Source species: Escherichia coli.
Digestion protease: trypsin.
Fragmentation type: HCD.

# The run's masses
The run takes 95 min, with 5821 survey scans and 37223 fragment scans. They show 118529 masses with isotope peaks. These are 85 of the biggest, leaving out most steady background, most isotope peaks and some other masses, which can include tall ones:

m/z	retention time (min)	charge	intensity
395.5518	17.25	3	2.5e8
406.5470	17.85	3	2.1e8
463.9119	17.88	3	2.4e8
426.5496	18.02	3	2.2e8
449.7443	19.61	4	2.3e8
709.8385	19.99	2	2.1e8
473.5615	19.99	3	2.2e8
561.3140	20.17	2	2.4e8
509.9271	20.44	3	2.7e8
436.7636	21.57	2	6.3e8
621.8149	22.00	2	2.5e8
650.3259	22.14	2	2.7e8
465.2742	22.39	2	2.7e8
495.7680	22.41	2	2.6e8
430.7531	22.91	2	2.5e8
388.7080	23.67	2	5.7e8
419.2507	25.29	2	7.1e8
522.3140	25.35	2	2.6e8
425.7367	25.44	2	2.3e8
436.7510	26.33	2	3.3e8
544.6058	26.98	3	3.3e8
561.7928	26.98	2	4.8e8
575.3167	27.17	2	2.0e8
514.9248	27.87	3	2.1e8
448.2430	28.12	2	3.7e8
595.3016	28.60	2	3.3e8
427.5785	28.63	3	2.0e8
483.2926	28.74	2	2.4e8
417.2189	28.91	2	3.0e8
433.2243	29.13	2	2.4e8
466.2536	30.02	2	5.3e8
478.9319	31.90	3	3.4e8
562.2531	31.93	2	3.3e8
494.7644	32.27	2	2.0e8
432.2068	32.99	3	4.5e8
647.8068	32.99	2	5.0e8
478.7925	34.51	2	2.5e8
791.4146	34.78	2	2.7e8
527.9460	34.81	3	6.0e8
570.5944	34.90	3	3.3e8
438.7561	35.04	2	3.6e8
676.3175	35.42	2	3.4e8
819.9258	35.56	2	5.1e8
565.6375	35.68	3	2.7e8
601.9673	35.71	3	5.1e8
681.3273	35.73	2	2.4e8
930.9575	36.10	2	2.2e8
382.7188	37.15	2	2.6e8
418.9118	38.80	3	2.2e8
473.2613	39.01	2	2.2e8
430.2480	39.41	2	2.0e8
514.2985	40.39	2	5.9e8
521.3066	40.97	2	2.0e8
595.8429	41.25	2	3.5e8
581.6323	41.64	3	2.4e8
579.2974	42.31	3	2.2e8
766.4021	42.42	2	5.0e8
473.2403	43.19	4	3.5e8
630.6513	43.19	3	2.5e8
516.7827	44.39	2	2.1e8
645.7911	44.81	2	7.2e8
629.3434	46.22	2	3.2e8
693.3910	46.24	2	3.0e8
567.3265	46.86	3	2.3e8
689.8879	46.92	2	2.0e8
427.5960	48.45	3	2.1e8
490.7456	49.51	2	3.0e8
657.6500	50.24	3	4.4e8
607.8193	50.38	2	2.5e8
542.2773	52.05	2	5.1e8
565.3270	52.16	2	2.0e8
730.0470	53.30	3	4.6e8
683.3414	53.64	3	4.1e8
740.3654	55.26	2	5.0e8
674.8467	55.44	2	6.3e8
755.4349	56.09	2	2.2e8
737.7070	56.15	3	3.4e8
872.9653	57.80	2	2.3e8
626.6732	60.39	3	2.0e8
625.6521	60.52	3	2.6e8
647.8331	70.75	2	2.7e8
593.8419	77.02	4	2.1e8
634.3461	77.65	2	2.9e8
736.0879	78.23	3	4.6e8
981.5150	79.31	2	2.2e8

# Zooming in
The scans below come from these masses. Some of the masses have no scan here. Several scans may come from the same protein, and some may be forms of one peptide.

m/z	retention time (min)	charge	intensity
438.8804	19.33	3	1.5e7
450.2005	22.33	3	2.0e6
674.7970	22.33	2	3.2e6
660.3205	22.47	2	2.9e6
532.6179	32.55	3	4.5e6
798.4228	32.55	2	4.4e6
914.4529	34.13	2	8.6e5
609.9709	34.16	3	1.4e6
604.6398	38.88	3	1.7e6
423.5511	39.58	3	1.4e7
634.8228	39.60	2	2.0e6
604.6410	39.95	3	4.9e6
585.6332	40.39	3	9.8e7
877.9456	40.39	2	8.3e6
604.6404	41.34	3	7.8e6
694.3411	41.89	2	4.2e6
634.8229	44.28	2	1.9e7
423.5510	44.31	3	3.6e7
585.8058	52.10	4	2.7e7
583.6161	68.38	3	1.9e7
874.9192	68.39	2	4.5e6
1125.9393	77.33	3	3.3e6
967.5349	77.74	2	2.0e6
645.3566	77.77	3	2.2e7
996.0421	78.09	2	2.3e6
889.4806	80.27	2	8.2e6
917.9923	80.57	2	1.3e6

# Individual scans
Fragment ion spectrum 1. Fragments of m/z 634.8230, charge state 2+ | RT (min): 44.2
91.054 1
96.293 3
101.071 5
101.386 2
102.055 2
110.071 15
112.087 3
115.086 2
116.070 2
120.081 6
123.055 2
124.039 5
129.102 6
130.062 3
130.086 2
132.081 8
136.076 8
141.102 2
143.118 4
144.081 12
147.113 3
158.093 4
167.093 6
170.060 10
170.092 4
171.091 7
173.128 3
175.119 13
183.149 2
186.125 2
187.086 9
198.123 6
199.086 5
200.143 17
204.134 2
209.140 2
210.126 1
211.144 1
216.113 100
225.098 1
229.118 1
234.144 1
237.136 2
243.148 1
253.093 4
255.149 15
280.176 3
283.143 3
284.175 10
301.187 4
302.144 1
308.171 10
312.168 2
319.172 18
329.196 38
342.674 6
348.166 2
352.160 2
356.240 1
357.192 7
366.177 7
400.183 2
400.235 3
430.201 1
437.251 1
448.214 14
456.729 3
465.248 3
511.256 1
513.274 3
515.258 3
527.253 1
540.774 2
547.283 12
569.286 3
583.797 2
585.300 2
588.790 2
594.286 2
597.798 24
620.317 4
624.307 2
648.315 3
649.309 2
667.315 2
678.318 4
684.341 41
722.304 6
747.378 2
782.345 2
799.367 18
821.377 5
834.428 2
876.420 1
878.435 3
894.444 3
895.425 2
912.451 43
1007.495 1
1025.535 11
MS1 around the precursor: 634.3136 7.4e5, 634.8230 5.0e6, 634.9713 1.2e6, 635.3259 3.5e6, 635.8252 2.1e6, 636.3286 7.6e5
Leading candidate: [Carbamidomethyl]-WILDHVEGSR
Estimated probability: 0.90
Protein: Glycerol kinase (glpK, P0A6F4)
Labelled peaks: 175.119 (y1), 319.172 (y3), 448.214 (y4), 547.283 (y5), 684.341 (y6), 342.674 (y6++), 799.367 (y7), 912.451 (y8), 456.729 (y8++), 1025.535 (y9), 513.274 (y9++), 357.192 (b2), 585.300 (b4), 1007.495 (b8), 158.093 (y1-NH3), 302.144 (y3-NH3), 430.201 (y4-H2O), 667.315 (y6-NH3), 782.345 (y7-NH3), 894.444 (y8-H2O), 895.425 (y8-NH3), 216.113 (a1), 329.196 (a2), 209.140 (int HV-CO), 225.098 (int DH-CO), 229.118 (int LD), 237.136 (int HV), 253.093 (int DH), 352.160 (int DHV), 366.177 (int LDH), 465.248 (int LDHV), 102.055 (E immonium), 110.071 (H immonium), 112.087 (R-NH3 immonium)

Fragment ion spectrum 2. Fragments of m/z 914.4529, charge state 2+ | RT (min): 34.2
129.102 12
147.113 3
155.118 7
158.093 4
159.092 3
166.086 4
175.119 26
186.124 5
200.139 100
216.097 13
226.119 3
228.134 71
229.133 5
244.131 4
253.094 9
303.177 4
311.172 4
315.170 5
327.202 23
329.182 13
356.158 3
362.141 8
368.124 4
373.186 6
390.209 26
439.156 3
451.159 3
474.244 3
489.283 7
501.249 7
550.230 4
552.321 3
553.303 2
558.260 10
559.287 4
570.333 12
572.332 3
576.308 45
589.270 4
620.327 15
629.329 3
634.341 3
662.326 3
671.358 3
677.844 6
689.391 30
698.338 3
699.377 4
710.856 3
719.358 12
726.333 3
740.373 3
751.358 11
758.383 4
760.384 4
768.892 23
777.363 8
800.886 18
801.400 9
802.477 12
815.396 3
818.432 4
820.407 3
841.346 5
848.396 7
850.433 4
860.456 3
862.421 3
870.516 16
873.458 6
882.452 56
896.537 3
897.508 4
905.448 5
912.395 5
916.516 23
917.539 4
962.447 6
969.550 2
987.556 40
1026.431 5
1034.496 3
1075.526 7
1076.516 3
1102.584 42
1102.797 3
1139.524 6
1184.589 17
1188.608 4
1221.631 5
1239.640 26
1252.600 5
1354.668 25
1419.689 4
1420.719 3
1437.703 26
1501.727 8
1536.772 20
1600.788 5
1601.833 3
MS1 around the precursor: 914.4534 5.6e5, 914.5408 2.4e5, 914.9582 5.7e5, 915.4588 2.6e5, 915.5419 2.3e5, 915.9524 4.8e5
Leading candidate: [Carbamidomethyl]-AVVM[Oxidation]DHDANIISVSQR
Estimated probability: 0.85
Protein: Glycerol kinase (glpK, P0A6F4)
Labelled peaks: 175.119 (y1), 303.177 (y2), 390.209 (y3), 489.283 (y4), 576.308 (y5), 689.391 (y6), 802.477 (y7), 916.516 (y8), 987.556 (y9), 1102.584 (y10), 1239.640 (y11), 620.327 (y11++), 1354.668 (y12), 677.844 (y12++), 1501.727 (y13), 751.358 (y13++), 1600.788 (y14), 800.886 (y14++), 850.433 (y15++), 228.134 (b2), 327.202 (b3), 474.244 (b4), 589.270 (b5), 726.333 (b6), 841.346 (b7), 912.395 (b8), 1026.431 (b9), 1139.524 (b10), 1252.600 (b11), 158.093 (y1-NH3), 373.186 (y3-NH3), 559.287 (y5-NH3), 969.550 (y9-H2O), 1221.631 (y11-H2O), 1437.703 (y13-CH4SO), 719.358 (y13-CH4SO++), 1536.772 (y14-CH4SO), 768.892 (y14-CH4SO++), 662.326 (b6-CH4SO), 710.856 (b13-H2O++), 200.139 (a2), 882.452 (prec-CH4SO++), 905.448 (prec-H2O++), 216.097 (int SQ), 253.094 (int DH), 439.156 (int DHDA)

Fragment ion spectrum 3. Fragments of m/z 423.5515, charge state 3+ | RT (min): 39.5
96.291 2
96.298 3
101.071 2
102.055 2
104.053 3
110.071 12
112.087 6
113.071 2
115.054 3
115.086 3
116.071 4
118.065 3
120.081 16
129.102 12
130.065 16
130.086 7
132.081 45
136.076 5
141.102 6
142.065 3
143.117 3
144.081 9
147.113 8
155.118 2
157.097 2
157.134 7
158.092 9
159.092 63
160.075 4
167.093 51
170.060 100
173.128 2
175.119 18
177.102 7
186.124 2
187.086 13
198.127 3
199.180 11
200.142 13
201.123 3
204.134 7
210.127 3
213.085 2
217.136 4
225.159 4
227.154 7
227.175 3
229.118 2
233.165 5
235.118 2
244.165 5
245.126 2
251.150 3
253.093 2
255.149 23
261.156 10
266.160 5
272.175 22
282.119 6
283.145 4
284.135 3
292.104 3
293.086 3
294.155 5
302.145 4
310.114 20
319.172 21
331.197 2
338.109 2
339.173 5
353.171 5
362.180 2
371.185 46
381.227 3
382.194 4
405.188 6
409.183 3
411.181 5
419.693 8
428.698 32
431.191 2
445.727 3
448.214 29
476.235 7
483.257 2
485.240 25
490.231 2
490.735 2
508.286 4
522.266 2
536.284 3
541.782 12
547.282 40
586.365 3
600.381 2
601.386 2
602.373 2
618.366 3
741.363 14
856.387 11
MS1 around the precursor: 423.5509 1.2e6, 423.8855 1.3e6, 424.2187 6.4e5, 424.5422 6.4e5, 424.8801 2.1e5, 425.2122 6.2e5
Same neutral mass as scan 1, in a different charge state, but 5 min earlier. A modification may sit on another residue here, which would move the fragments between the two sites. Shared peaks include that scan's y1, y3, y4 and y5.
Leading candidate: WILDH[Carbamidomethyl]VEGSR
Estimated probability: 0.90
Protein: Glycerol kinase (glpK, P0A6F4)
Labelled peaks: 175.119 (y1), 319.172 (y3), 448.214 (y4), 547.282 (y5), 741.363 (y6), 371.185 (y6++), 856.387 (y7), 428.698 (y7++), 485.240 (y8++), 541.782 (y9++), 158.092 (y1-NH3), 245.126 (y2-NH3), 302.145 (y3-NH3), 431.191 (y4-NH3), 362.180 (y6-H2O++), 419.693 (y7-H2O++), 476.235 (y8-H2O++), 272.175 (a2), 409.183 (int DH[Carbamidomethyl]V), 522.266 (int LDH[Carbamidomethyl]V), 536.284 (int ILDH[Carbamidomethyl]), 102.055 (E immonium), 110.071 (H immonium), 112.087 (R-NH3 immonium), 159.092 (W immonium)

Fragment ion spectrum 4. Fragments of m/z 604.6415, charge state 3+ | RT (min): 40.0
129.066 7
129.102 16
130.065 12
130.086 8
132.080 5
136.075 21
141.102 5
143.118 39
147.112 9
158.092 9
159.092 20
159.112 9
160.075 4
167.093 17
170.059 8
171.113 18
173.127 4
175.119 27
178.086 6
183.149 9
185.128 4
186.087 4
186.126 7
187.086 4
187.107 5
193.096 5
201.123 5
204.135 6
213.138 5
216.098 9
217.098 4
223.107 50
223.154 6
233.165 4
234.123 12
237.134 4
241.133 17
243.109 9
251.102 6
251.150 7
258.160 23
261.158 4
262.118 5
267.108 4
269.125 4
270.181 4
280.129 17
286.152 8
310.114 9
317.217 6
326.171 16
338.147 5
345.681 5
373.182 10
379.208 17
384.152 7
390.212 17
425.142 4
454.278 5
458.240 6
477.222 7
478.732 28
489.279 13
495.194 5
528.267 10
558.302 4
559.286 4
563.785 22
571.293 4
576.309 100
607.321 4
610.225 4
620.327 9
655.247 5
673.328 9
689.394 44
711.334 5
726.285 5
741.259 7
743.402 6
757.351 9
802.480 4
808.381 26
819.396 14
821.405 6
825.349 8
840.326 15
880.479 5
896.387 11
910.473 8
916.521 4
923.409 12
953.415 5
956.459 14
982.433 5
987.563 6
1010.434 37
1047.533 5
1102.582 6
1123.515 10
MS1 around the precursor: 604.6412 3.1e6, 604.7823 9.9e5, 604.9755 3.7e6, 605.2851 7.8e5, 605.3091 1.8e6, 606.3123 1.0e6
Leading candidate: AVVM[Carbamidomethyl]DHDANIISVSQR
Estimated probability: 0.40
Next best: AVVMD[Carbamidomethyl]HDANIISVSQR (confidence 0.20); AVVMDH[Carbamidomethyl]DANIISVSQR (confidence 0.15)
Protein: Glycerol kinase (glpK, P0A6F4), if the peptide is right
Labelled peaks for the first candidate: 175.119 (y1), 390.212 (y3), 489.279 (y4), 576.309 (y5), 689.394 (y6), 802.480 (y7), 916.521 (y8), 987.563 (y9), 1102.582 (y10), 620.327 (y11++), 821.405 (y14++), 171.113 (b2), 270.181 (b3), 458.240 (b4), 825.349 (b7), 896.387 (b8), 1010.434 (b9), 1123.515 (b10), 819.396 (b15++), 158.092 (y1-NH3), 286.152 (y2-NH3), 373.182 (y3-NH3), 558.302 (y5-H2O), 559.286 (y5-NH3), 143.118 (a2)

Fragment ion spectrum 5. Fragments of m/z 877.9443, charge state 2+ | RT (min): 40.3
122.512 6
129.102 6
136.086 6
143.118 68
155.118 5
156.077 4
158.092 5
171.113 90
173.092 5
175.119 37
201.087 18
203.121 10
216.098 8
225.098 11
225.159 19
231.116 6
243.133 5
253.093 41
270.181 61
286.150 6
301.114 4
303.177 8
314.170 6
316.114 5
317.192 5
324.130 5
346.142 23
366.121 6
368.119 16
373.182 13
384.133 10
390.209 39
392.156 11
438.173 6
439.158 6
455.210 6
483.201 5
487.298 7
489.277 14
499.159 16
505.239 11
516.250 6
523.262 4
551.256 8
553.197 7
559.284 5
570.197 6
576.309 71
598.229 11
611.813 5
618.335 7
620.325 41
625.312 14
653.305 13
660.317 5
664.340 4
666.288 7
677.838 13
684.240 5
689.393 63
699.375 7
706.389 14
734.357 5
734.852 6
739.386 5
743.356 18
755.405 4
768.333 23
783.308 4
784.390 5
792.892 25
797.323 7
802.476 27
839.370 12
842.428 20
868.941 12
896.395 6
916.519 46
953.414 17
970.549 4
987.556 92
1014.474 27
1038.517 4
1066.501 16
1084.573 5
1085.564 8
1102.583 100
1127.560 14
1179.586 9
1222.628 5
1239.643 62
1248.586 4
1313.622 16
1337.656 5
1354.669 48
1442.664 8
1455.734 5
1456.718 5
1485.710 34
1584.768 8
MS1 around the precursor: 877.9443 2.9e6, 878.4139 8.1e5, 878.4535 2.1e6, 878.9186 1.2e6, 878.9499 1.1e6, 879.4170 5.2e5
Relative to scan 2, this peptide measures about 73.02 Da lighter. The peaks in common include that scan's y7, y8, y9, y10, y11, y11++, y12 and y12++. Shifted by that mass: scan 2's b5 to 516.250, b6 to 653.305, b7 to 768.333, b8 to 839.370, b9 to 953.414.
Leading candidate: AVVMDHDANIISVSQR
Estimated probability: 0.99
Protein: Glycerol kinase (glpK, P0A6F4)
Labelled peaks: 175.119 (y1), 303.177 (y2), 390.209 (y3), 489.277 (y4), 576.309 (y5), 689.393 (y6), 802.476 (y7), 916.519 (y8), 987.556 (y9), 1102.583 (y10), 1239.643 (y11), 620.325 (y11++), 1354.669 (y12), 677.838 (y12++), 1485.710 (y13), 743.356 (y13++), 1584.768 (y14), 792.892 (y14++), 842.428 (y15++), 171.113 (b2), 270.181 (b3), 516.250 (b5), 653.305 (b6), 768.333 (b7), 839.370 (b8), 953.414 (b9), 1066.501 (b10), 1179.586 (b11), 158.092 (y1-NH3), 286.150 (y2-NH3), 373.182 (y3-NH3), 559.284 (y5-NH3), 1084.573 (y10-H2O), 1085.564 (y10-NH3), 611.813 (y11-NH3++), 734.357 (y13-H2O++), 734.852 (y13-NH3++), 143.118 (a2), 625.312 (a6), 868.941 (prec-H2O++), 203.121 (int VM-CO), 216.098 (int SQ), 225.098 (int DH-CO), 231.116 (int VM), 253.093 (int DH), 301.114 (int DAN), 324.130 (int HDA), 346.142 (int VMD), 368.119 (int DHD), 384.133 (int MDH), 438.173 (int HDAN), 439.158 (int DHDA), 483.201 (int VMDH), 499.159 (int MDHD)
Probably mixed in: AEIEGEIGDSHMGLAAR, 2+, precursor 878.42. Ions: 201.087 (b2), 314.170 (b3), 317.192 (y3), 487.298 (y5), 618.335 (y6), 1014.474 (y10), 1127.560 (y11), 1313.622 (y13), 1442.664 (y14)

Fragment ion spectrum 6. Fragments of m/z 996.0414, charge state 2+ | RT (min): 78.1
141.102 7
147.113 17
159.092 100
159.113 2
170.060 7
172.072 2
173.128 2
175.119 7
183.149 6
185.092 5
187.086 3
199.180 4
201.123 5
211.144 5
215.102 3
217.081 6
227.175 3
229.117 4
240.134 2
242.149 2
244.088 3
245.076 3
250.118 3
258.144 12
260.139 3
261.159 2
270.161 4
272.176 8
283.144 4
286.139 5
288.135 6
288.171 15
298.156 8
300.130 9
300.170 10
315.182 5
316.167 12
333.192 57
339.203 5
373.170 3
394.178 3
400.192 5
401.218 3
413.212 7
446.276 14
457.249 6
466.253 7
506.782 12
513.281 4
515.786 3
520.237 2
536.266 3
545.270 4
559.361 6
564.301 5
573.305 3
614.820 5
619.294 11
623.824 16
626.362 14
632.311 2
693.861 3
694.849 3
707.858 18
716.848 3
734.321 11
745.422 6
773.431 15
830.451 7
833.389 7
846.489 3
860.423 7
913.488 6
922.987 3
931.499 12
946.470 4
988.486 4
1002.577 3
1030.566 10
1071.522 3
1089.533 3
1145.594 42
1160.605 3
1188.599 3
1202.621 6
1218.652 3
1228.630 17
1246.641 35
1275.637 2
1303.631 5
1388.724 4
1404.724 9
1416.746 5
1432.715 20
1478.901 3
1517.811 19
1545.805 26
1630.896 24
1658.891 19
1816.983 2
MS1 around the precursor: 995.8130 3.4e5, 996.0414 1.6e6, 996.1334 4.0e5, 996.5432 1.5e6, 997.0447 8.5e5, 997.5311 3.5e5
Leading candidate: RGE[Carbamidomethyl]LLFGTVDTWLIWK
Estimated probability: 0.30
Next best: [Carbamidomethyl]-RGELLFGTVDTWLIWK (confidence 0.15)
Protein: Glycerol kinase (glpK, P0A6F4), if the peptide is right
Labelled peaks for the first candidate: 147.113 (y1), 333.192 (y2), 446.276 (y3), 559.361 (y4), 846.489 (y6), 1218.652 (y10), 400.192 (b3), 513.281 (b4), 626.362 (b5), 773.431 (b6), 830.451 (b7), 931.499 (b8), 466.253 (b8++), 1030.566 (b9), 515.786 (b9++), 1145.594 (b10), 573.305 (b10++), 1246.641 (b11), 623.824 (b11++), 1432.715 (b12), 1545.805 (b13), 1658.891 (b14), 922.987 (b15++), 315.182 (y2-H2O), 316.167 (y2-NH3), 913.488 (b8-H2O), 457.249 (b8-H2O++), 506.782 (b9-H2O++), 564.301 (b10-H2O++), 1228.630 (b11-H2O), 614.820 (b11-H2O++), 707.858 (b12-H2O++), 1002.577 (a9), 1404.724 (a12), 1517.811 (a13), 1630.896 (a14), 173.128 (int TV-CO), 199.180 (int LL-CO), 201.123 (int TV), 215.102 (int VD), 217.081 (int DT), 227.175 (int LL), 240.134 (int GTV-H2O), 258.144 (int GTV), 260.139 (int TW-CO), 261.159 (int LF), 272.176 (int WL-CO), 288.135 (int TW), 300.170 (int WL), 373.170 (int GTVD), 401.218 (int TWL), 159.092 (W immonium)

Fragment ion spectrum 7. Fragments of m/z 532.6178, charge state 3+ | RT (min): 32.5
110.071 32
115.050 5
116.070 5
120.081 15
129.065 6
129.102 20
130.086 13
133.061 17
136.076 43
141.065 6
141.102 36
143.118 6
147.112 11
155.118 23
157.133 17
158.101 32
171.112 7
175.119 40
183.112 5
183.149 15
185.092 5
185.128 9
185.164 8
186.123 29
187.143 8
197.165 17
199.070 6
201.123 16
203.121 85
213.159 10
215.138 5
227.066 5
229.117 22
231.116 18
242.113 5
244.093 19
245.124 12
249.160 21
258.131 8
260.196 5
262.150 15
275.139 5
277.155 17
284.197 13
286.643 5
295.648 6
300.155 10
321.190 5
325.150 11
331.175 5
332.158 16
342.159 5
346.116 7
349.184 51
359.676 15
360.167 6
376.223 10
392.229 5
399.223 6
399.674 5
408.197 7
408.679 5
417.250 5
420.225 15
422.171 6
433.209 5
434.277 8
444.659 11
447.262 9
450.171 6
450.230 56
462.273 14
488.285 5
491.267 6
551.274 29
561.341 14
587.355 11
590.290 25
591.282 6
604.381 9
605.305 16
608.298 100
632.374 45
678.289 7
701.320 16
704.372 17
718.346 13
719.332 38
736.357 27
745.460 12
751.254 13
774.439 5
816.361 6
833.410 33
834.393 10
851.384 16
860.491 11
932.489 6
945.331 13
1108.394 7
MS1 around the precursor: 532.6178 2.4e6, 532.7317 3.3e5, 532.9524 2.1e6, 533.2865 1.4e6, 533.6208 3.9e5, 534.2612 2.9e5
Leading candidate: [Carbamidomethyl]-KYIVALDQGTTSSR
Estimated probability: 0.70
Next best: K[Carbamidomethyl]YIVALDQGTTSSR (confidence 0.10)
Protein: Glycerol kinase (glpK, P0A6F4), if the peptide is right
Labelled peaks for the first candidate: 175.119 (y1), 262.150 (y2), 450.230 (y4), 551.274 (y5), 608.298 (y6), 736.357 (y7), 851.384 (y8), 186.123 (b1), 349.184 (b2), 462.273 (b3), 561.341 (b4), 632.374 (b5), 745.460 (b6), 860.491 (b7), 245.124 (y2-NH3), 433.209 (y4-NH3), 590.290 (y6-H2O), 295.648 (y6-H2O++), 718.346 (y7-H2O), 719.332 (y7-NH3), 359.676 (y7-H2O++), 360.167 (y7-NH3++), 331.175 (b2-H2O), 332.158 (b2-NH3), 321.190 (a2), 434.277 (a3), 604.381 (a5), 143.118 (int VA-CO), 157.133 (int AL-CO), 171.112 (int VA), 185.128 (int AL), 185.164 (int IV-CO), 201.123 (int LD-CO), 213.159 (int IV), 229.117 (int LD), 244.093 (int DQ), 249.160 (int YI-CO), 277.155 (int YI), 284.197 (int IVA), 300.155 (int ALD), 376.223 (int YIV), 399.223 (int VALD), 447.262 (int YIVA), 136.076 (Y immonium)

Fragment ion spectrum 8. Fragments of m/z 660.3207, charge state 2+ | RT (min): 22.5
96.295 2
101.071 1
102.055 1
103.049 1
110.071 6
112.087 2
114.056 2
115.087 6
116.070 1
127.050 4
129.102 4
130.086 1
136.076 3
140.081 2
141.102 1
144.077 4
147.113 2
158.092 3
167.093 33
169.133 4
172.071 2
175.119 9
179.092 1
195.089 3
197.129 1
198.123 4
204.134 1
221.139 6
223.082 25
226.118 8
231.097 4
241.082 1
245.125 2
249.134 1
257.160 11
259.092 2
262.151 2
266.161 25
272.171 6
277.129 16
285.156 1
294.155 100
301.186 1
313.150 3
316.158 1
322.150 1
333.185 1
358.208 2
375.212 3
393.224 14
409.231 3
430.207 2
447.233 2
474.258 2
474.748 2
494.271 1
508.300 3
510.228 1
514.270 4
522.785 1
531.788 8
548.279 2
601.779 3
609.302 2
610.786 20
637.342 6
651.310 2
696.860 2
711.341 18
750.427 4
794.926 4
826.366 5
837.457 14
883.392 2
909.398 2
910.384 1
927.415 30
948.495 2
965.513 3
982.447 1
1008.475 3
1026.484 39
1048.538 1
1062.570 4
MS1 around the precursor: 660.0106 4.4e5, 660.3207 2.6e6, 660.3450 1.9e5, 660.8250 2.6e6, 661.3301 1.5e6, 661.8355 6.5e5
Leading candidate: VH[Carbamidomethyl]VTDYTNASR
Estimated probability: 0.90
Protein: Glycerol kinase (glpK, P0A6F4)
Labelled peaks: 175.119 (y1), 262.151 (y2), 333.185 (y3), 447.233 (y4), 548.279 (y5), 711.341 (y6), 826.366 (y7), 927.415 (y8), 1026.484 (y9), 610.786 (y10++), 294.155 (b2), 393.224 (b3), 494.271 (b4), 609.302 (b5), 158.092 (y1-NH3), 245.125 (y2-NH3), 316.158 (y3-NH3), 430.207 (y4-NH3), 909.398 (y8-H2O), 910.384 (y8-NH3), 1008.475 (y9-H2O), 601.779 (y10-H2O++), 375.212 (b3-H2O), 266.161 (a2), 651.310 (prec-H2O++), 510.228 (int H[Carbamidomethyl]VTD), 110.071 (H immonium), 112.087 (R-NH3 immonium), 136.076 (Y immonium)

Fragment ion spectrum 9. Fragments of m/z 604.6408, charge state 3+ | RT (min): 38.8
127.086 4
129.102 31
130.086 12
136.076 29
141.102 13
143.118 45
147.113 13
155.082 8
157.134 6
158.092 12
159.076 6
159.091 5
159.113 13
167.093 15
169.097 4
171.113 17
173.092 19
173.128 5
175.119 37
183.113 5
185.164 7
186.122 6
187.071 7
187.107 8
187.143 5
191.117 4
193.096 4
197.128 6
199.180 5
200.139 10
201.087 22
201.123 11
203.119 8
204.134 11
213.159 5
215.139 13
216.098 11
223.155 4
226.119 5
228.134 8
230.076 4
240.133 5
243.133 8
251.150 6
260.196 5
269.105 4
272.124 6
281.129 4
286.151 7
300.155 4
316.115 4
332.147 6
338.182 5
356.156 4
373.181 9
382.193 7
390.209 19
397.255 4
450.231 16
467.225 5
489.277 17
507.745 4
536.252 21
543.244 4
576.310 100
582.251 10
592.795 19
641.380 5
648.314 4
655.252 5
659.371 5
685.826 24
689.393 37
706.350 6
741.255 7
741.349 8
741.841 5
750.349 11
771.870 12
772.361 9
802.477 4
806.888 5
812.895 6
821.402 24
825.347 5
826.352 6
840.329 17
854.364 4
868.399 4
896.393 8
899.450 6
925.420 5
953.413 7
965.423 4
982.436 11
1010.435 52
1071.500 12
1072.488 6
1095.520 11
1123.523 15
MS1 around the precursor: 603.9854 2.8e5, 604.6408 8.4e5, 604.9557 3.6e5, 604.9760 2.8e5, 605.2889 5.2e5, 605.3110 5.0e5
Relative to scan 5, the neutral mass is about 57.03 Da heavier. The peaks in common include scan 5's b2, y1, y3, y4, y5, y6 and y7. Moved by the same mass, divided by the ion's charge: scan 5's b7 to 825.347, b8 to 896.393, b9 to 1010.435, b10 to 1123.523, y12++ to 706.350.
Leading candidate: AVVMDH[Carbamidomethyl]DANIISVSQR
Estimated probability: 0.60
Next best: AVVMD[Carbamidomethyl]HDANIISVSQR (confidence 0.05); AVVMDHD[Carbamidomethyl]ANIISVSQR (confidence 0.05)
Protein: Glycerol kinase (glpK, P0A6F4), if the peptide is right
Labelled peaks for the first candidate: 175.119 (y1), 390.209 (y3), 489.277 (y4), 576.310 (y5), 689.393 (y6), 802.477 (y7), 706.350 (y12++), 771.870 (y13++), 821.402 (y14++), 171.113 (b2), 825.347 (b7), 896.393 (b8), 1010.435 (b9), 1123.523 (b10), 158.092 (y1-NH3), 286.151 (y2-NH3), 373.181 (y3-NH3), 812.895 (y14-NH3++), 143.118 (a2), 868.399 (a8), 982.436 (a9), 1095.520 (a10)

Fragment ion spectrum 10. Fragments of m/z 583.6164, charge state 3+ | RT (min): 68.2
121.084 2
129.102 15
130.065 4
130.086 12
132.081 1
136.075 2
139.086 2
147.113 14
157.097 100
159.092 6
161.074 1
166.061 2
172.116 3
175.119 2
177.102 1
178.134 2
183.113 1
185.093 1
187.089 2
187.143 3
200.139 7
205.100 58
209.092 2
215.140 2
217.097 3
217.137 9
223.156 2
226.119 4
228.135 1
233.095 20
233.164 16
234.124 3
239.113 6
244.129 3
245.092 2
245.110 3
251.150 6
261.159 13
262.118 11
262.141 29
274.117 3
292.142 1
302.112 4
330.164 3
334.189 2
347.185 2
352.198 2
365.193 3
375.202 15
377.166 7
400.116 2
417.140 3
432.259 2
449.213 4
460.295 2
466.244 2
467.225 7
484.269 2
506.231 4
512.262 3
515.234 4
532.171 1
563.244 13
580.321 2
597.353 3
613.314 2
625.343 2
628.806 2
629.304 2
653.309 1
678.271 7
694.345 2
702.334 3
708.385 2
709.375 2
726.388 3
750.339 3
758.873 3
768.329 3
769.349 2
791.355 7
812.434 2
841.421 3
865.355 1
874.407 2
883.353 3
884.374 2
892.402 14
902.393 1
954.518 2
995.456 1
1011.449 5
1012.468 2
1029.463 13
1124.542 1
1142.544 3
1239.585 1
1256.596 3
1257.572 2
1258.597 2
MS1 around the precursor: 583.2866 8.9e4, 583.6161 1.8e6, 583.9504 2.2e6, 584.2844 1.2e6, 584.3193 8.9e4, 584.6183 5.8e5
Leading candidate: TMLFNIHTLDWDDK
Estimated probability: 0.99
Protein: Glycerol kinase (glpK, P0A6F4)
Labelled peaks: 147.113 (y1), 262.141 (y2), 377.166 (y3), 563.244 (y4), 678.271 (y5), 791.355 (y6), 892.402 (y7), 1029.463 (y8), 515.234 (y8++), 1142.544 (y9), 1256.596 (y10), 702.334 (y11++), 758.873 (y12++), 233.095 (b2), 129.102 (y1-H2O), 130.086 (y1-NH3), 244.129 (y2-H2O), 245.110 (y2-NH3), 1011.449 (y8-H2O), 506.231 (y8-H2O++), 1124.542 (y9-H2O), 205.100 (a2), 187.143 (int TL-CO), 200.139 (int NI-CO), 215.140 (int TL), 223.156 (int IH-CO), 228.135 (int NI), 233.164 (int LF-CO), 234.124 (int FN-CO), 239.113 (int HT), 251.150 (int IH), 261.159 (int LF), 262.118 (int FN), 274.117 (int DW-CO), 302.112 (int DW), 330.164 (int TLD), 334.189 (int IHT-H2O), 352.198 (int IHT), 365.193 (int NIH), 375.202 (int LFN), 417.140 (int DWD), 467.225 (int HTLD), 512.262 (int FNIH), 159.092 (W immonium)

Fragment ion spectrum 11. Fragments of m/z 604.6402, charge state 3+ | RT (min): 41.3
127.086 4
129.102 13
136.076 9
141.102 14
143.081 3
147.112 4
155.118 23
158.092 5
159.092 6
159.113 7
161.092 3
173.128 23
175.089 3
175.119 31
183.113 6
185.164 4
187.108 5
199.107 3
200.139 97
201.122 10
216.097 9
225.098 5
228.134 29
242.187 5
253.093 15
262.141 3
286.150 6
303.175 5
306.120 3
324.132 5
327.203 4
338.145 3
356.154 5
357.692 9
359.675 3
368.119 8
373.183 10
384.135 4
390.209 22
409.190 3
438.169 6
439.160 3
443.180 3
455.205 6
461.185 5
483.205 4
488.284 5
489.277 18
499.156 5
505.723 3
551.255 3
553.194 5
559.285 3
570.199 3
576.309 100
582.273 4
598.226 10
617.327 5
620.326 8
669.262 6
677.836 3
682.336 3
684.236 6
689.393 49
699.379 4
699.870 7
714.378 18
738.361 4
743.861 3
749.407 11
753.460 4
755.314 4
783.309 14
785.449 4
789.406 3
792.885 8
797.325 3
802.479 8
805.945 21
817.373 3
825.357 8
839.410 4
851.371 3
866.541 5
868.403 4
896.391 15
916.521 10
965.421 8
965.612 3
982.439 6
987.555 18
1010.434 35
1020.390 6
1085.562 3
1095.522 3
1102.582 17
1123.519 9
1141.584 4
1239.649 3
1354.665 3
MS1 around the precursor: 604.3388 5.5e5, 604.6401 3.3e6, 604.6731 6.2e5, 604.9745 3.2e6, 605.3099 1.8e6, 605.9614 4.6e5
Relative to scan 5, the neutral mass is about 57.02 Da heavier. Recurring here: scan 5's y8, y9, y10, y11, y11++, y12, y12++ and y14++. Moved by the same mass: scan 5's b2 to 228.134, b3 to 327.203, b7 to 825.357, b8 to 896.391, b9 to 1010.434.
Leading candidate: [Carbamidomethyl]-AVVMDHDANIISVSQR
Estimated probability: 0.70
Protein: Glycerol kinase (glpK, P0A6F4), if the peptide is right
Labelled peaks: 175.119 (y1), 303.175 (y2), 390.209 (y3), 489.277 (y4), 576.309 (y5), 689.393 (y6), 802.479 (y7), 916.521 (y8), 987.555 (y9), 1102.582 (y10), 1239.649 (y11), 620.326 (y11++), 1354.665 (y12), 677.836 (y12++), 792.885 (y14++), 228.134 (b2), 327.203 (b3), 825.357 (b7), 896.391 (b8), 1010.434 (b9), 505.723 (b9++), 1123.519 (b10), 158.092 (y1-NH3), 286.150 (y2-NH3), 373.183 (y3-NH3), 559.285 (y5-NH3), 785.449 (y7-NH3), 1085.562 (y10-NH3), 200.139 (a2), 868.403 (a8), 982.439 (a9), 1095.522 (a10), 159.113 (int SV-CO), 173.128 (int IS-CO), 183.113 (int IS-H2O), 187.108 (int SV), 201.122 (int IS), 216.097 (int SQ), 225.098 (int DH-CO), 253.093 (int DH), 324.132 (int HDA), 368.119 (int DHD), 384.135 (int MDH), 438.169 (int HDAN), 439.160 (int DHDA), 483.205 (int VMDH), 499.156 (int MDHD)

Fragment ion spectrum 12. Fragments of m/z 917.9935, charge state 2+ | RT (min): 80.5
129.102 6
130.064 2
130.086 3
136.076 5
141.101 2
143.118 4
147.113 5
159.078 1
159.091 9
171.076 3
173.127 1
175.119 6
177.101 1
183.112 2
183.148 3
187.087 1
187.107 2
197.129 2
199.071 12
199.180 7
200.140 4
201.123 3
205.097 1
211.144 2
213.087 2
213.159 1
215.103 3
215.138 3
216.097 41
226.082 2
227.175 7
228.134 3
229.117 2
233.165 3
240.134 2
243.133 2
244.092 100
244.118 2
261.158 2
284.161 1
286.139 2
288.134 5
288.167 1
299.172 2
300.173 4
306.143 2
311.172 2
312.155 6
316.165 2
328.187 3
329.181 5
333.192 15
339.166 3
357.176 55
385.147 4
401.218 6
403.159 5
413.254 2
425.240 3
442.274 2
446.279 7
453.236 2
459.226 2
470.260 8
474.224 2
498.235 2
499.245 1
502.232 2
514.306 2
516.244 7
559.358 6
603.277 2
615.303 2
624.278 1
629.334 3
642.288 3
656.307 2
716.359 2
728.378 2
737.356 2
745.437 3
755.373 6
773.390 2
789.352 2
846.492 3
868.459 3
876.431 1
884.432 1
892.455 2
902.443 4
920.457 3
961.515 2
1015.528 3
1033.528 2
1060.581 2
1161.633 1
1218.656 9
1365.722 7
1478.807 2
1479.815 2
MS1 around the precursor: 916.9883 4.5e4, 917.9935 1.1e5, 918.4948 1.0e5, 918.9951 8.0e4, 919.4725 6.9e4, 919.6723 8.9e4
Leading candidate: [Carbamidomethyl]-GELLFGTVDTWLIWK
Estimated probability: 0.75
Protein: Glycerol kinase (glpK, P0A6F4), if the peptide is right
Labelled peaks: 147.113 (y1), 333.192 (y2), 446.279 (y3), 559.358 (y4), 745.437 (y5), 846.492 (y6), 961.515 (y7), 1060.581 (y8), 1161.633 (y9), 1218.656 (y10), 1365.722 (y11), 1478.807 (y12), 244.092 (b2), 357.176 (b3), 470.260 (b4), 129.102 (y1-H2O), 130.086 (y1-NH3), 316.165 (y2-NH3), 226.082 (b2-H2O), 339.166 (b3-H2O), 216.097 (a2), 329.181 (a3), 159.078 (int GT), 173.127 (int TV-CO), 177.101 (int FG-CO), 183.112 (int TV-H2O), 187.107 (int VD-CO), 199.180 (int LL-CO), 201.123 (int TV), 205.097 (int FG), 215.103 (int VD), 215.138 (int EL-CO), 227.175 (int LL), 233.165 (int LF-CO), 243.133 (int EL), 261.158 (int LF), 288.134 (int TW), 300.173 (int WL), 306.143 (int FGT), 385.147 (int DTW-H2O), 401.218 (int TWL), 403.159 (int DTW), 413.254 (int WLI), 502.232 (int VDTW), 514.306 (int TWLI), 516.244 (int DTWL), 159.091 (W immonium), 1479.815 (y12 isotope)

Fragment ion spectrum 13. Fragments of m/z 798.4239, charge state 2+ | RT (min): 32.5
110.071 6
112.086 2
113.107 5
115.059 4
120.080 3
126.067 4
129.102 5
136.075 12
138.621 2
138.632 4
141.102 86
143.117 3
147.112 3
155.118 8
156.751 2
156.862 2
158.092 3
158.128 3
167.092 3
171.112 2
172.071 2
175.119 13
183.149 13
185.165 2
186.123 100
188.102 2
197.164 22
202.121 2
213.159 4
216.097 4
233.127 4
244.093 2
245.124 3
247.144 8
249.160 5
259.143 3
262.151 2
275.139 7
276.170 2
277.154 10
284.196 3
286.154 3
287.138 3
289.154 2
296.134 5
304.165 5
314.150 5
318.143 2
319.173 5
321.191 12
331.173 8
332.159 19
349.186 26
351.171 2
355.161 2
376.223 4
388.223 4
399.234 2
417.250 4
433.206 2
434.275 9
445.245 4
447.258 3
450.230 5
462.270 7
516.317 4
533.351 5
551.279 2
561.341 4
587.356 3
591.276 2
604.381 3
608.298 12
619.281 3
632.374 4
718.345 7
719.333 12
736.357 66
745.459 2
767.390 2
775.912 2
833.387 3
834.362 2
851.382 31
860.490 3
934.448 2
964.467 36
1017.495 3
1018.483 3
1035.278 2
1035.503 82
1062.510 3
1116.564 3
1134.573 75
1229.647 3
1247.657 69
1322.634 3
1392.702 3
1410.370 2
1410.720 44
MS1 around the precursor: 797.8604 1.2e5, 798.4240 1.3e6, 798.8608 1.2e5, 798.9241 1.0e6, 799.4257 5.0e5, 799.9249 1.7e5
Leading candidate: [Carbamidomethyl]-KYIVALDQGTTSSR
Estimated probability: 0.85
Next best: K[Carbamidomethyl]YIVALDQGTTSSR (confidence 0.05)
Protein: Glycerol kinase (glpK, P0A6F4)
Labelled peaks for the first candidate: 175.119 (y1), 262.151 (y2), 450.230 (y4), 551.279 (y5), 608.298 (y6), 736.357 (y7), 851.382 (y8), 964.467 (y9), 1035.503 (y10), 1134.573 (y11), 1410.720 (y13), 186.123 (b1), 349.186 (b2), 462.270 (b3), 561.341 (b4), 632.374 (b5), 745.459 (b6), 860.490 (b7), 1247.657 (b11), 158.092 (y1-NH3), 245.124 (y2-NH3), 433.206 (y4-NH3), 591.276 (y6-NH3), 718.345 (y7-H2O), 719.333 (y7-NH3), 834.362 (y8-NH3), 1017.495 (y10-H2O), 1018.483 (y10-NH3), 1116.564 (y11-H2O), 1392.702 (y13-H2O), 331.173 (b2-H2O), 332.159 (b2-NH3), 445.245 (b3-NH3), 1229.647 (b11-H2O), 158.128 (a1), 321.191 (a2), 434.275 (a3), 604.381 (a5), 143.117 (int VA-CO), 171.112 (int VA), 185.165 (int IV-CO), 213.159 (int IV), 216.097 (int DQ-CO), 244.093 (int DQ), 249.160 (int YI-CO), 277.154 (int YI), 284.196 (int IVA), 376.223 (int YIV), 447.258 (int YIVA), 112.086 (R-NH3 immonium), 136.075 (Y immonium)

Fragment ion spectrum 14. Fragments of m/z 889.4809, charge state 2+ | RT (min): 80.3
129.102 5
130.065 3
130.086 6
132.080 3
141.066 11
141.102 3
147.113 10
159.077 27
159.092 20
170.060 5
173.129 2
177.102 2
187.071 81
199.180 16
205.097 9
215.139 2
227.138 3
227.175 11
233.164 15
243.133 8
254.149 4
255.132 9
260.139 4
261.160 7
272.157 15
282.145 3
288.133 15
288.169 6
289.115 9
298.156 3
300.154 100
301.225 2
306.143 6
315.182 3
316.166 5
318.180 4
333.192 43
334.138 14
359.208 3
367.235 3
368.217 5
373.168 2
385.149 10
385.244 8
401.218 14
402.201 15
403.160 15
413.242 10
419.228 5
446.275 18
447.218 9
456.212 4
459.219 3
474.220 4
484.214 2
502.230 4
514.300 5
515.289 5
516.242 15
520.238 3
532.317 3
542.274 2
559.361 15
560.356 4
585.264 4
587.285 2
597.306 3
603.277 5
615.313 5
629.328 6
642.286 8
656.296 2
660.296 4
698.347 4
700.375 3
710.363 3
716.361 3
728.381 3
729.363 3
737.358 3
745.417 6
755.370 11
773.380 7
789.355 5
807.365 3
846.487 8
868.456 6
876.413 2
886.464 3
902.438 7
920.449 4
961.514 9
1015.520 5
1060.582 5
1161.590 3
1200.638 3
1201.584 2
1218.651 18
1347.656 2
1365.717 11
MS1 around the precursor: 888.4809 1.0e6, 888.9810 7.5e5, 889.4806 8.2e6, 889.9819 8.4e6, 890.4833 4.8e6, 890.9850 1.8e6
Leading candidate: GELLFGTVDTWLIWK
Estimated probability: 0.99
Protein: Glycerol kinase (glpK, P0A6F4)
Labelled peaks: 147.113 (y1), 333.192 (y2), 446.275 (y3), 559.361 (y4), 846.487 (y6), 961.514 (y7), 1060.582 (y8), 1218.651 (y10), 1365.717 (y11), 187.071 (b2), 300.154 (b3), 413.242 (b4), 129.102 (y1-H2O), 130.086 (y1-NH3), 315.182 (y2-H2O), 316.166 (y2-NH3), 1200.638 (y10-H2O), 282.145 (b3-H2O), 1201.584 (b11-H2O), 159.077 (a2), 385.244 (a4), 177.102 (int FG-CO), 199.180 (int LL-CO), 205.097 (int FG), 215.139 (int EL-CO), 227.175 (int LL), 233.164 (int LF-CO), 243.133 (int EL), 260.139 (int TW-CO), 261.160 (int LF), 288.133 (int TW), 306.143 (int FGT), 318.180 (int LFG), 385.149 (int DTW-H2O), 401.218 (int TWL), 403.160 (int DTW), 419.228 (int LFGT), 502.230 (int VDTW), 514.300 (int TWLI), 516.242 (int DTWL), 159.092 (W immonium)

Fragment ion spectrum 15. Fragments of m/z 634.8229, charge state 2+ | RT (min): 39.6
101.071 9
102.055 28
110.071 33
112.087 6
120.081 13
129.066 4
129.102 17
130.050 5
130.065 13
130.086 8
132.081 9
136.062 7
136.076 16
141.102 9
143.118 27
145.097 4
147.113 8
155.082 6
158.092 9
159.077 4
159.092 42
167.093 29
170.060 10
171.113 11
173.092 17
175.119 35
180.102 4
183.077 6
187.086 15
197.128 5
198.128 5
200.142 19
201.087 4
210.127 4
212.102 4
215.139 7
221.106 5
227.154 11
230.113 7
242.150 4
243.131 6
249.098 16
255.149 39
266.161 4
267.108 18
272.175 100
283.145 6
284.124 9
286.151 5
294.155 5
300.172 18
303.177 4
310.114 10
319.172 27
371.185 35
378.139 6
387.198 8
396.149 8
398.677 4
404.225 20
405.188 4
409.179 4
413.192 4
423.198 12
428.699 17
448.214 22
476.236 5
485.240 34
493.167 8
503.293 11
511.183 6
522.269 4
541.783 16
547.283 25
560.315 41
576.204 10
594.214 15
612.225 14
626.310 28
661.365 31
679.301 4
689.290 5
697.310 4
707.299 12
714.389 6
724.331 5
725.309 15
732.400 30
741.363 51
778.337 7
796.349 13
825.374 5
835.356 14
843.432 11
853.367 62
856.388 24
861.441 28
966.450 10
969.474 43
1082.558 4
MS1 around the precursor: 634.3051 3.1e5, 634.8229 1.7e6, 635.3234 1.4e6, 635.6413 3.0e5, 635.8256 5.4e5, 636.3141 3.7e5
The same precursor as scan 1, but 5 min earlier. A modification may sit on another residue here, which would move the fragments between the two sites. Shared peaks include scan 1's y1, y3, y4 and y5.
Leading candidate: WILDH[Carbamidomethyl]VEGSR
Estimated probability: 0.75
Protein: Glycerol kinase (glpK, P0A6F4), if the peptide is right
Labelled peaks: 175.119 (y1), 319.172 (y3), 448.214 (y4), 547.283 (y5), 741.363 (y6), 371.185 (y6++), 856.388 (y7), 428.699 (y7++), 969.474 (y8), 485.240 (y8++), 1082.558 (y9), 541.783 (y9++), 300.172 (b2), 158.092 (y1-NH3), 724.331 (y6-NH3), 476.236 (y8-H2O++), 272.175 (a2), 626.310 (prec-NH3++), 423.198 (int LDH[Carbamidomethyl]), 522.269 (int LDH[Carbamidomethyl]V), 102.055 (E immonium), 110.071 (H immonium), 112.087 (R-NH3 immonium), 159.092 (W immonium)

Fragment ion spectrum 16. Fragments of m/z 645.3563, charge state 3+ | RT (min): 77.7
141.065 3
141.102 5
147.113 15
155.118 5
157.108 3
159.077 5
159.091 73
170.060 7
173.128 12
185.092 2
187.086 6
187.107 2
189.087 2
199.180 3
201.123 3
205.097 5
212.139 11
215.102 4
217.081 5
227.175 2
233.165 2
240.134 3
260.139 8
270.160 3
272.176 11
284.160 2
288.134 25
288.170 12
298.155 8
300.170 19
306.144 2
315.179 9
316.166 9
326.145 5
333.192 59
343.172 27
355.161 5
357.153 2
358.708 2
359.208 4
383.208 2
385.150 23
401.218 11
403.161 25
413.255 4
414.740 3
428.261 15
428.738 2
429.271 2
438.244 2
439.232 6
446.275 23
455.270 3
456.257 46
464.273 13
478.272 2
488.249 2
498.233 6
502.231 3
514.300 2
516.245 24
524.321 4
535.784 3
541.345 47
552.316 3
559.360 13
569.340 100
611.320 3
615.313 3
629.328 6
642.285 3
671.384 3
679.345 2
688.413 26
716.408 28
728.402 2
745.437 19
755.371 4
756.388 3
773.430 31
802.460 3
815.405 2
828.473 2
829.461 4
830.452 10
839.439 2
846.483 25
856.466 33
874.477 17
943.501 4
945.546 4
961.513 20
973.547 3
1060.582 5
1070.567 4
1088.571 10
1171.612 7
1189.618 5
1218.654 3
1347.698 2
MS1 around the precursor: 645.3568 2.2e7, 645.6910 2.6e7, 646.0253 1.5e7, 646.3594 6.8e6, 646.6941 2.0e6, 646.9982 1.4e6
Compared with scan 14, the neutral mass is about 156.10 Da heavier. The peaks in common include scan 14's y1, y2, y3, y4, y6, y7, y8 and y10. Moved by the same mass: scan 14's b2 to 343.172 (b3 here), b3 to 456.257 (b4 here), b4 to 569.340 (b5 here).
Leading candidate: RGELLFGTVDTWLIWK
Estimated probability: 0.99
Protein: Glycerol kinase (glpK, P0A6F4)
Labelled peaks: 147.113 (y1), 333.192 (y2), 446.275 (y3), 559.360 (y4), 745.437 (y5), 846.483 (y6), 961.513 (y7), 1060.582 (y8), 1218.654 (y10), 343.172 (b3), 456.257 (b4), 569.340 (b5), 716.408 (b6), 358.708 (b6++), 773.430 (b7), 874.477 (b8), 973.547 (b9), 1088.571 (b10), 1189.618 (b11), 316.166 (y2-NH3), 541.345 (y4-H2O), 828.473 (y6-H2O), 829.461 (y6-NH3), 414.740 (y6-H2O++), 943.501 (y7-H2O), 1347.698 (y11-H2O), 326.145 (b3-NH3), 438.244 (b4-H2O), 439.232 (b4-NH3), 552.316 (b5-NH3), 856.466 (b8-H2O), 428.738 (b8-H2O++), 478.272 (b9-H2O++), 1070.567 (b10-H2O), 535.784 (b10-H2O++), 1171.612 (b11-H2O), 679.345 (b12-H2O++), 315.179 (a3), 428.261 (a4), 688.413 (a6), 945.546 (a9), 141.065 (int GT-H2O), 159.077 (int GT), 173.128 (int TV-CO), 187.107 (int VD-CO), 189.087 (int DT-CO), 199.180 (int LL-CO), 201.123 (int TV), 205.097 (int FG), 215.102 (int VD), 217.081 (int DT), 227.175 (int LL), 260.139 (int TW-CO), 272.176 (int WL-CO), 288.134 (int TW), 300.170 (int WL), 306.144 (int FGT), 383.208 (int TWL-H2O), 385.150 (int DTW-H2O), 401.218 (int TWL), 403.161 (int DTW), 413.255 (int WLI), 502.231 (int VDTW), 514.300 (int TWLI), 516.245 (int DTWL), 159.091 (W immonium)

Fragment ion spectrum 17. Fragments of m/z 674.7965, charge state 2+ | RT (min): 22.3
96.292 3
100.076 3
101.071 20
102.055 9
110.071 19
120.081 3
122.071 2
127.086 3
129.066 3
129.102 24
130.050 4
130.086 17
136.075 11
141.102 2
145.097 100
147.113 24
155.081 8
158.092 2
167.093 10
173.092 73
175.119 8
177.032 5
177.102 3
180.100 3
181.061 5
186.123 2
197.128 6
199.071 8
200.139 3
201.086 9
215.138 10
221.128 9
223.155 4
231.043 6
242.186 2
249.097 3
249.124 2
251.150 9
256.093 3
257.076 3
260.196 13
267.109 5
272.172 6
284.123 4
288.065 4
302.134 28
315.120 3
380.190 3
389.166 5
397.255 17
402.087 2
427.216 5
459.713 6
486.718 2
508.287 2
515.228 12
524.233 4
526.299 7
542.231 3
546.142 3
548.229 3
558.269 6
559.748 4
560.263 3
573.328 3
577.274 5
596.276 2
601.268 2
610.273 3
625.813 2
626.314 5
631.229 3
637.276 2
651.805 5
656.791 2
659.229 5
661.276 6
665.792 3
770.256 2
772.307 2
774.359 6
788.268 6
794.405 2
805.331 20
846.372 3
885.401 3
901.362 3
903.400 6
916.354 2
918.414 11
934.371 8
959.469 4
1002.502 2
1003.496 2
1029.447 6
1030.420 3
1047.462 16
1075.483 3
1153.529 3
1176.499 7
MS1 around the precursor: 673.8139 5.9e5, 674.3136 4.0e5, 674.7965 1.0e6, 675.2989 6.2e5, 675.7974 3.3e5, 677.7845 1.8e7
Leading candidate: TAEIC[Glutathione]EHLK
Estimated probability: 0.90
Protein: Glycerol kinase (glpK, P0A6F4)
Labelled peaks: 147.113 (y1), 260.196 (y2), 397.255 (y3), 526.299 (y4), 934.371 (y5), 1047.462 (y6), 524.233 (y6++), 1176.499 (y7), 173.092 (b2), 302.134 (b3), 129.102 (y1-H2O), 130.086 (y1-NH3), 242.186 (y2-H2O), 508.287 (y4-H2O), 1029.447 (y6-H2O), 515.228 (y6-H2O++), 155.081 (b2-H2O), 284.123 (b3-H2O), 145.097 (a2), 665.792 (prec-H2O++), 201.086 (int AE), 223.155 (int HL-CO), 249.097 (int EH-H2O), 251.150 (int HL), 267.109 (int EH), 380.190 (int EHL), 788.268 (int IC[Glutathione]EH), 102.055 (E immonium), 110.071 (H immonium)

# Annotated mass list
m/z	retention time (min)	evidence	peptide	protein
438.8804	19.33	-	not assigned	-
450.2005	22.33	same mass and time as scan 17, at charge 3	TAEIC[Glutathione]EHLK	glpK
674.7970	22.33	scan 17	TAEIC[Glutathione]EHLK	glpK
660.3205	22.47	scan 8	VH[Carbamidomethyl]VTDYTNASR	glpK
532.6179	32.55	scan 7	[Carbamidomethyl]-KYIVALDQGTTSSR (uncertain)	glpK, if the peptide is right
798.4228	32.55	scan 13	[Carbamidomethyl]-KYIVALDQGTTSSR (site uncertain)	glpK
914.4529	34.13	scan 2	[Carbamidomethyl]-AVVM[Oxidation]DHDANIISVSQR	glpK
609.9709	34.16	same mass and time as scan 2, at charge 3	[Carbamidomethyl]-AVVM[Oxidation]DHDANIISVSQR	glpK
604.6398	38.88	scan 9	AVVMDH[Carbamidomethyl]DANIISVSQR (uncertain)	glpK, if the peptide is right
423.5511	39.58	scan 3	WILDH[Carbamidomethyl]VEGSR	glpK
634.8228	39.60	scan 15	WILDH[Carbamidomethyl]VEGSR (uncertain)	glpK, if the peptide is right
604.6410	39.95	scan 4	AVVM[Carbamidomethyl]DHDANIISVSQR (only a guess)	glpK, if the peptide is right
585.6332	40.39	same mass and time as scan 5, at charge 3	AVVMDHDANIISVSQR	glpK
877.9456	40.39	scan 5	AVVMDHDANIISVSQR	glpK
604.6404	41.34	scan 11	[Carbamidomethyl]-AVVMDHDANIISVSQR (uncertain)	glpK, if the peptide is right
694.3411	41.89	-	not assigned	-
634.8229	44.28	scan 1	[Carbamidomethyl]-WILDHVEGSR	glpK
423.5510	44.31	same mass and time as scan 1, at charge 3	[Carbamidomethyl]-WILDHVEGSR	glpK
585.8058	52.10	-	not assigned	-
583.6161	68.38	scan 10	TMLFNIHTLDWDDK	glpK
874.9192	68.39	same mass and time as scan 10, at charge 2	TMLFNIHTLDWDDK	glpK
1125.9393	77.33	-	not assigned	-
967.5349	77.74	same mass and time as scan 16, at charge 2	RGELLFGTVDTWLIWK	glpK
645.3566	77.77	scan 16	RGELLFGTVDTWLIWK	glpK
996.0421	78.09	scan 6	RGE[Carbamidomethyl]LLFGTVDTWLIWK (only a guess)	glpK, if the peptide is right
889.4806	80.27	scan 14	GELLFGTVDTWLIWK	glpK
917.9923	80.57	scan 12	[Carbamidomethyl]-GELLFGTVDTWLIWK (uncertain)	glpK, if the peptide is right

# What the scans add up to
- Scans 1, 2, 3, 5, 8, 10, 13, 14, 16 and 17: 8 peptides of Glycerol kinase (glpK, P0A6F4). These scans cover residues 5-34, 109-117, 144-153, 158-173 and 179-203 of its 502 residues. Scans 4, 6, 7, 9, 11, 12 and 15 may belong here too.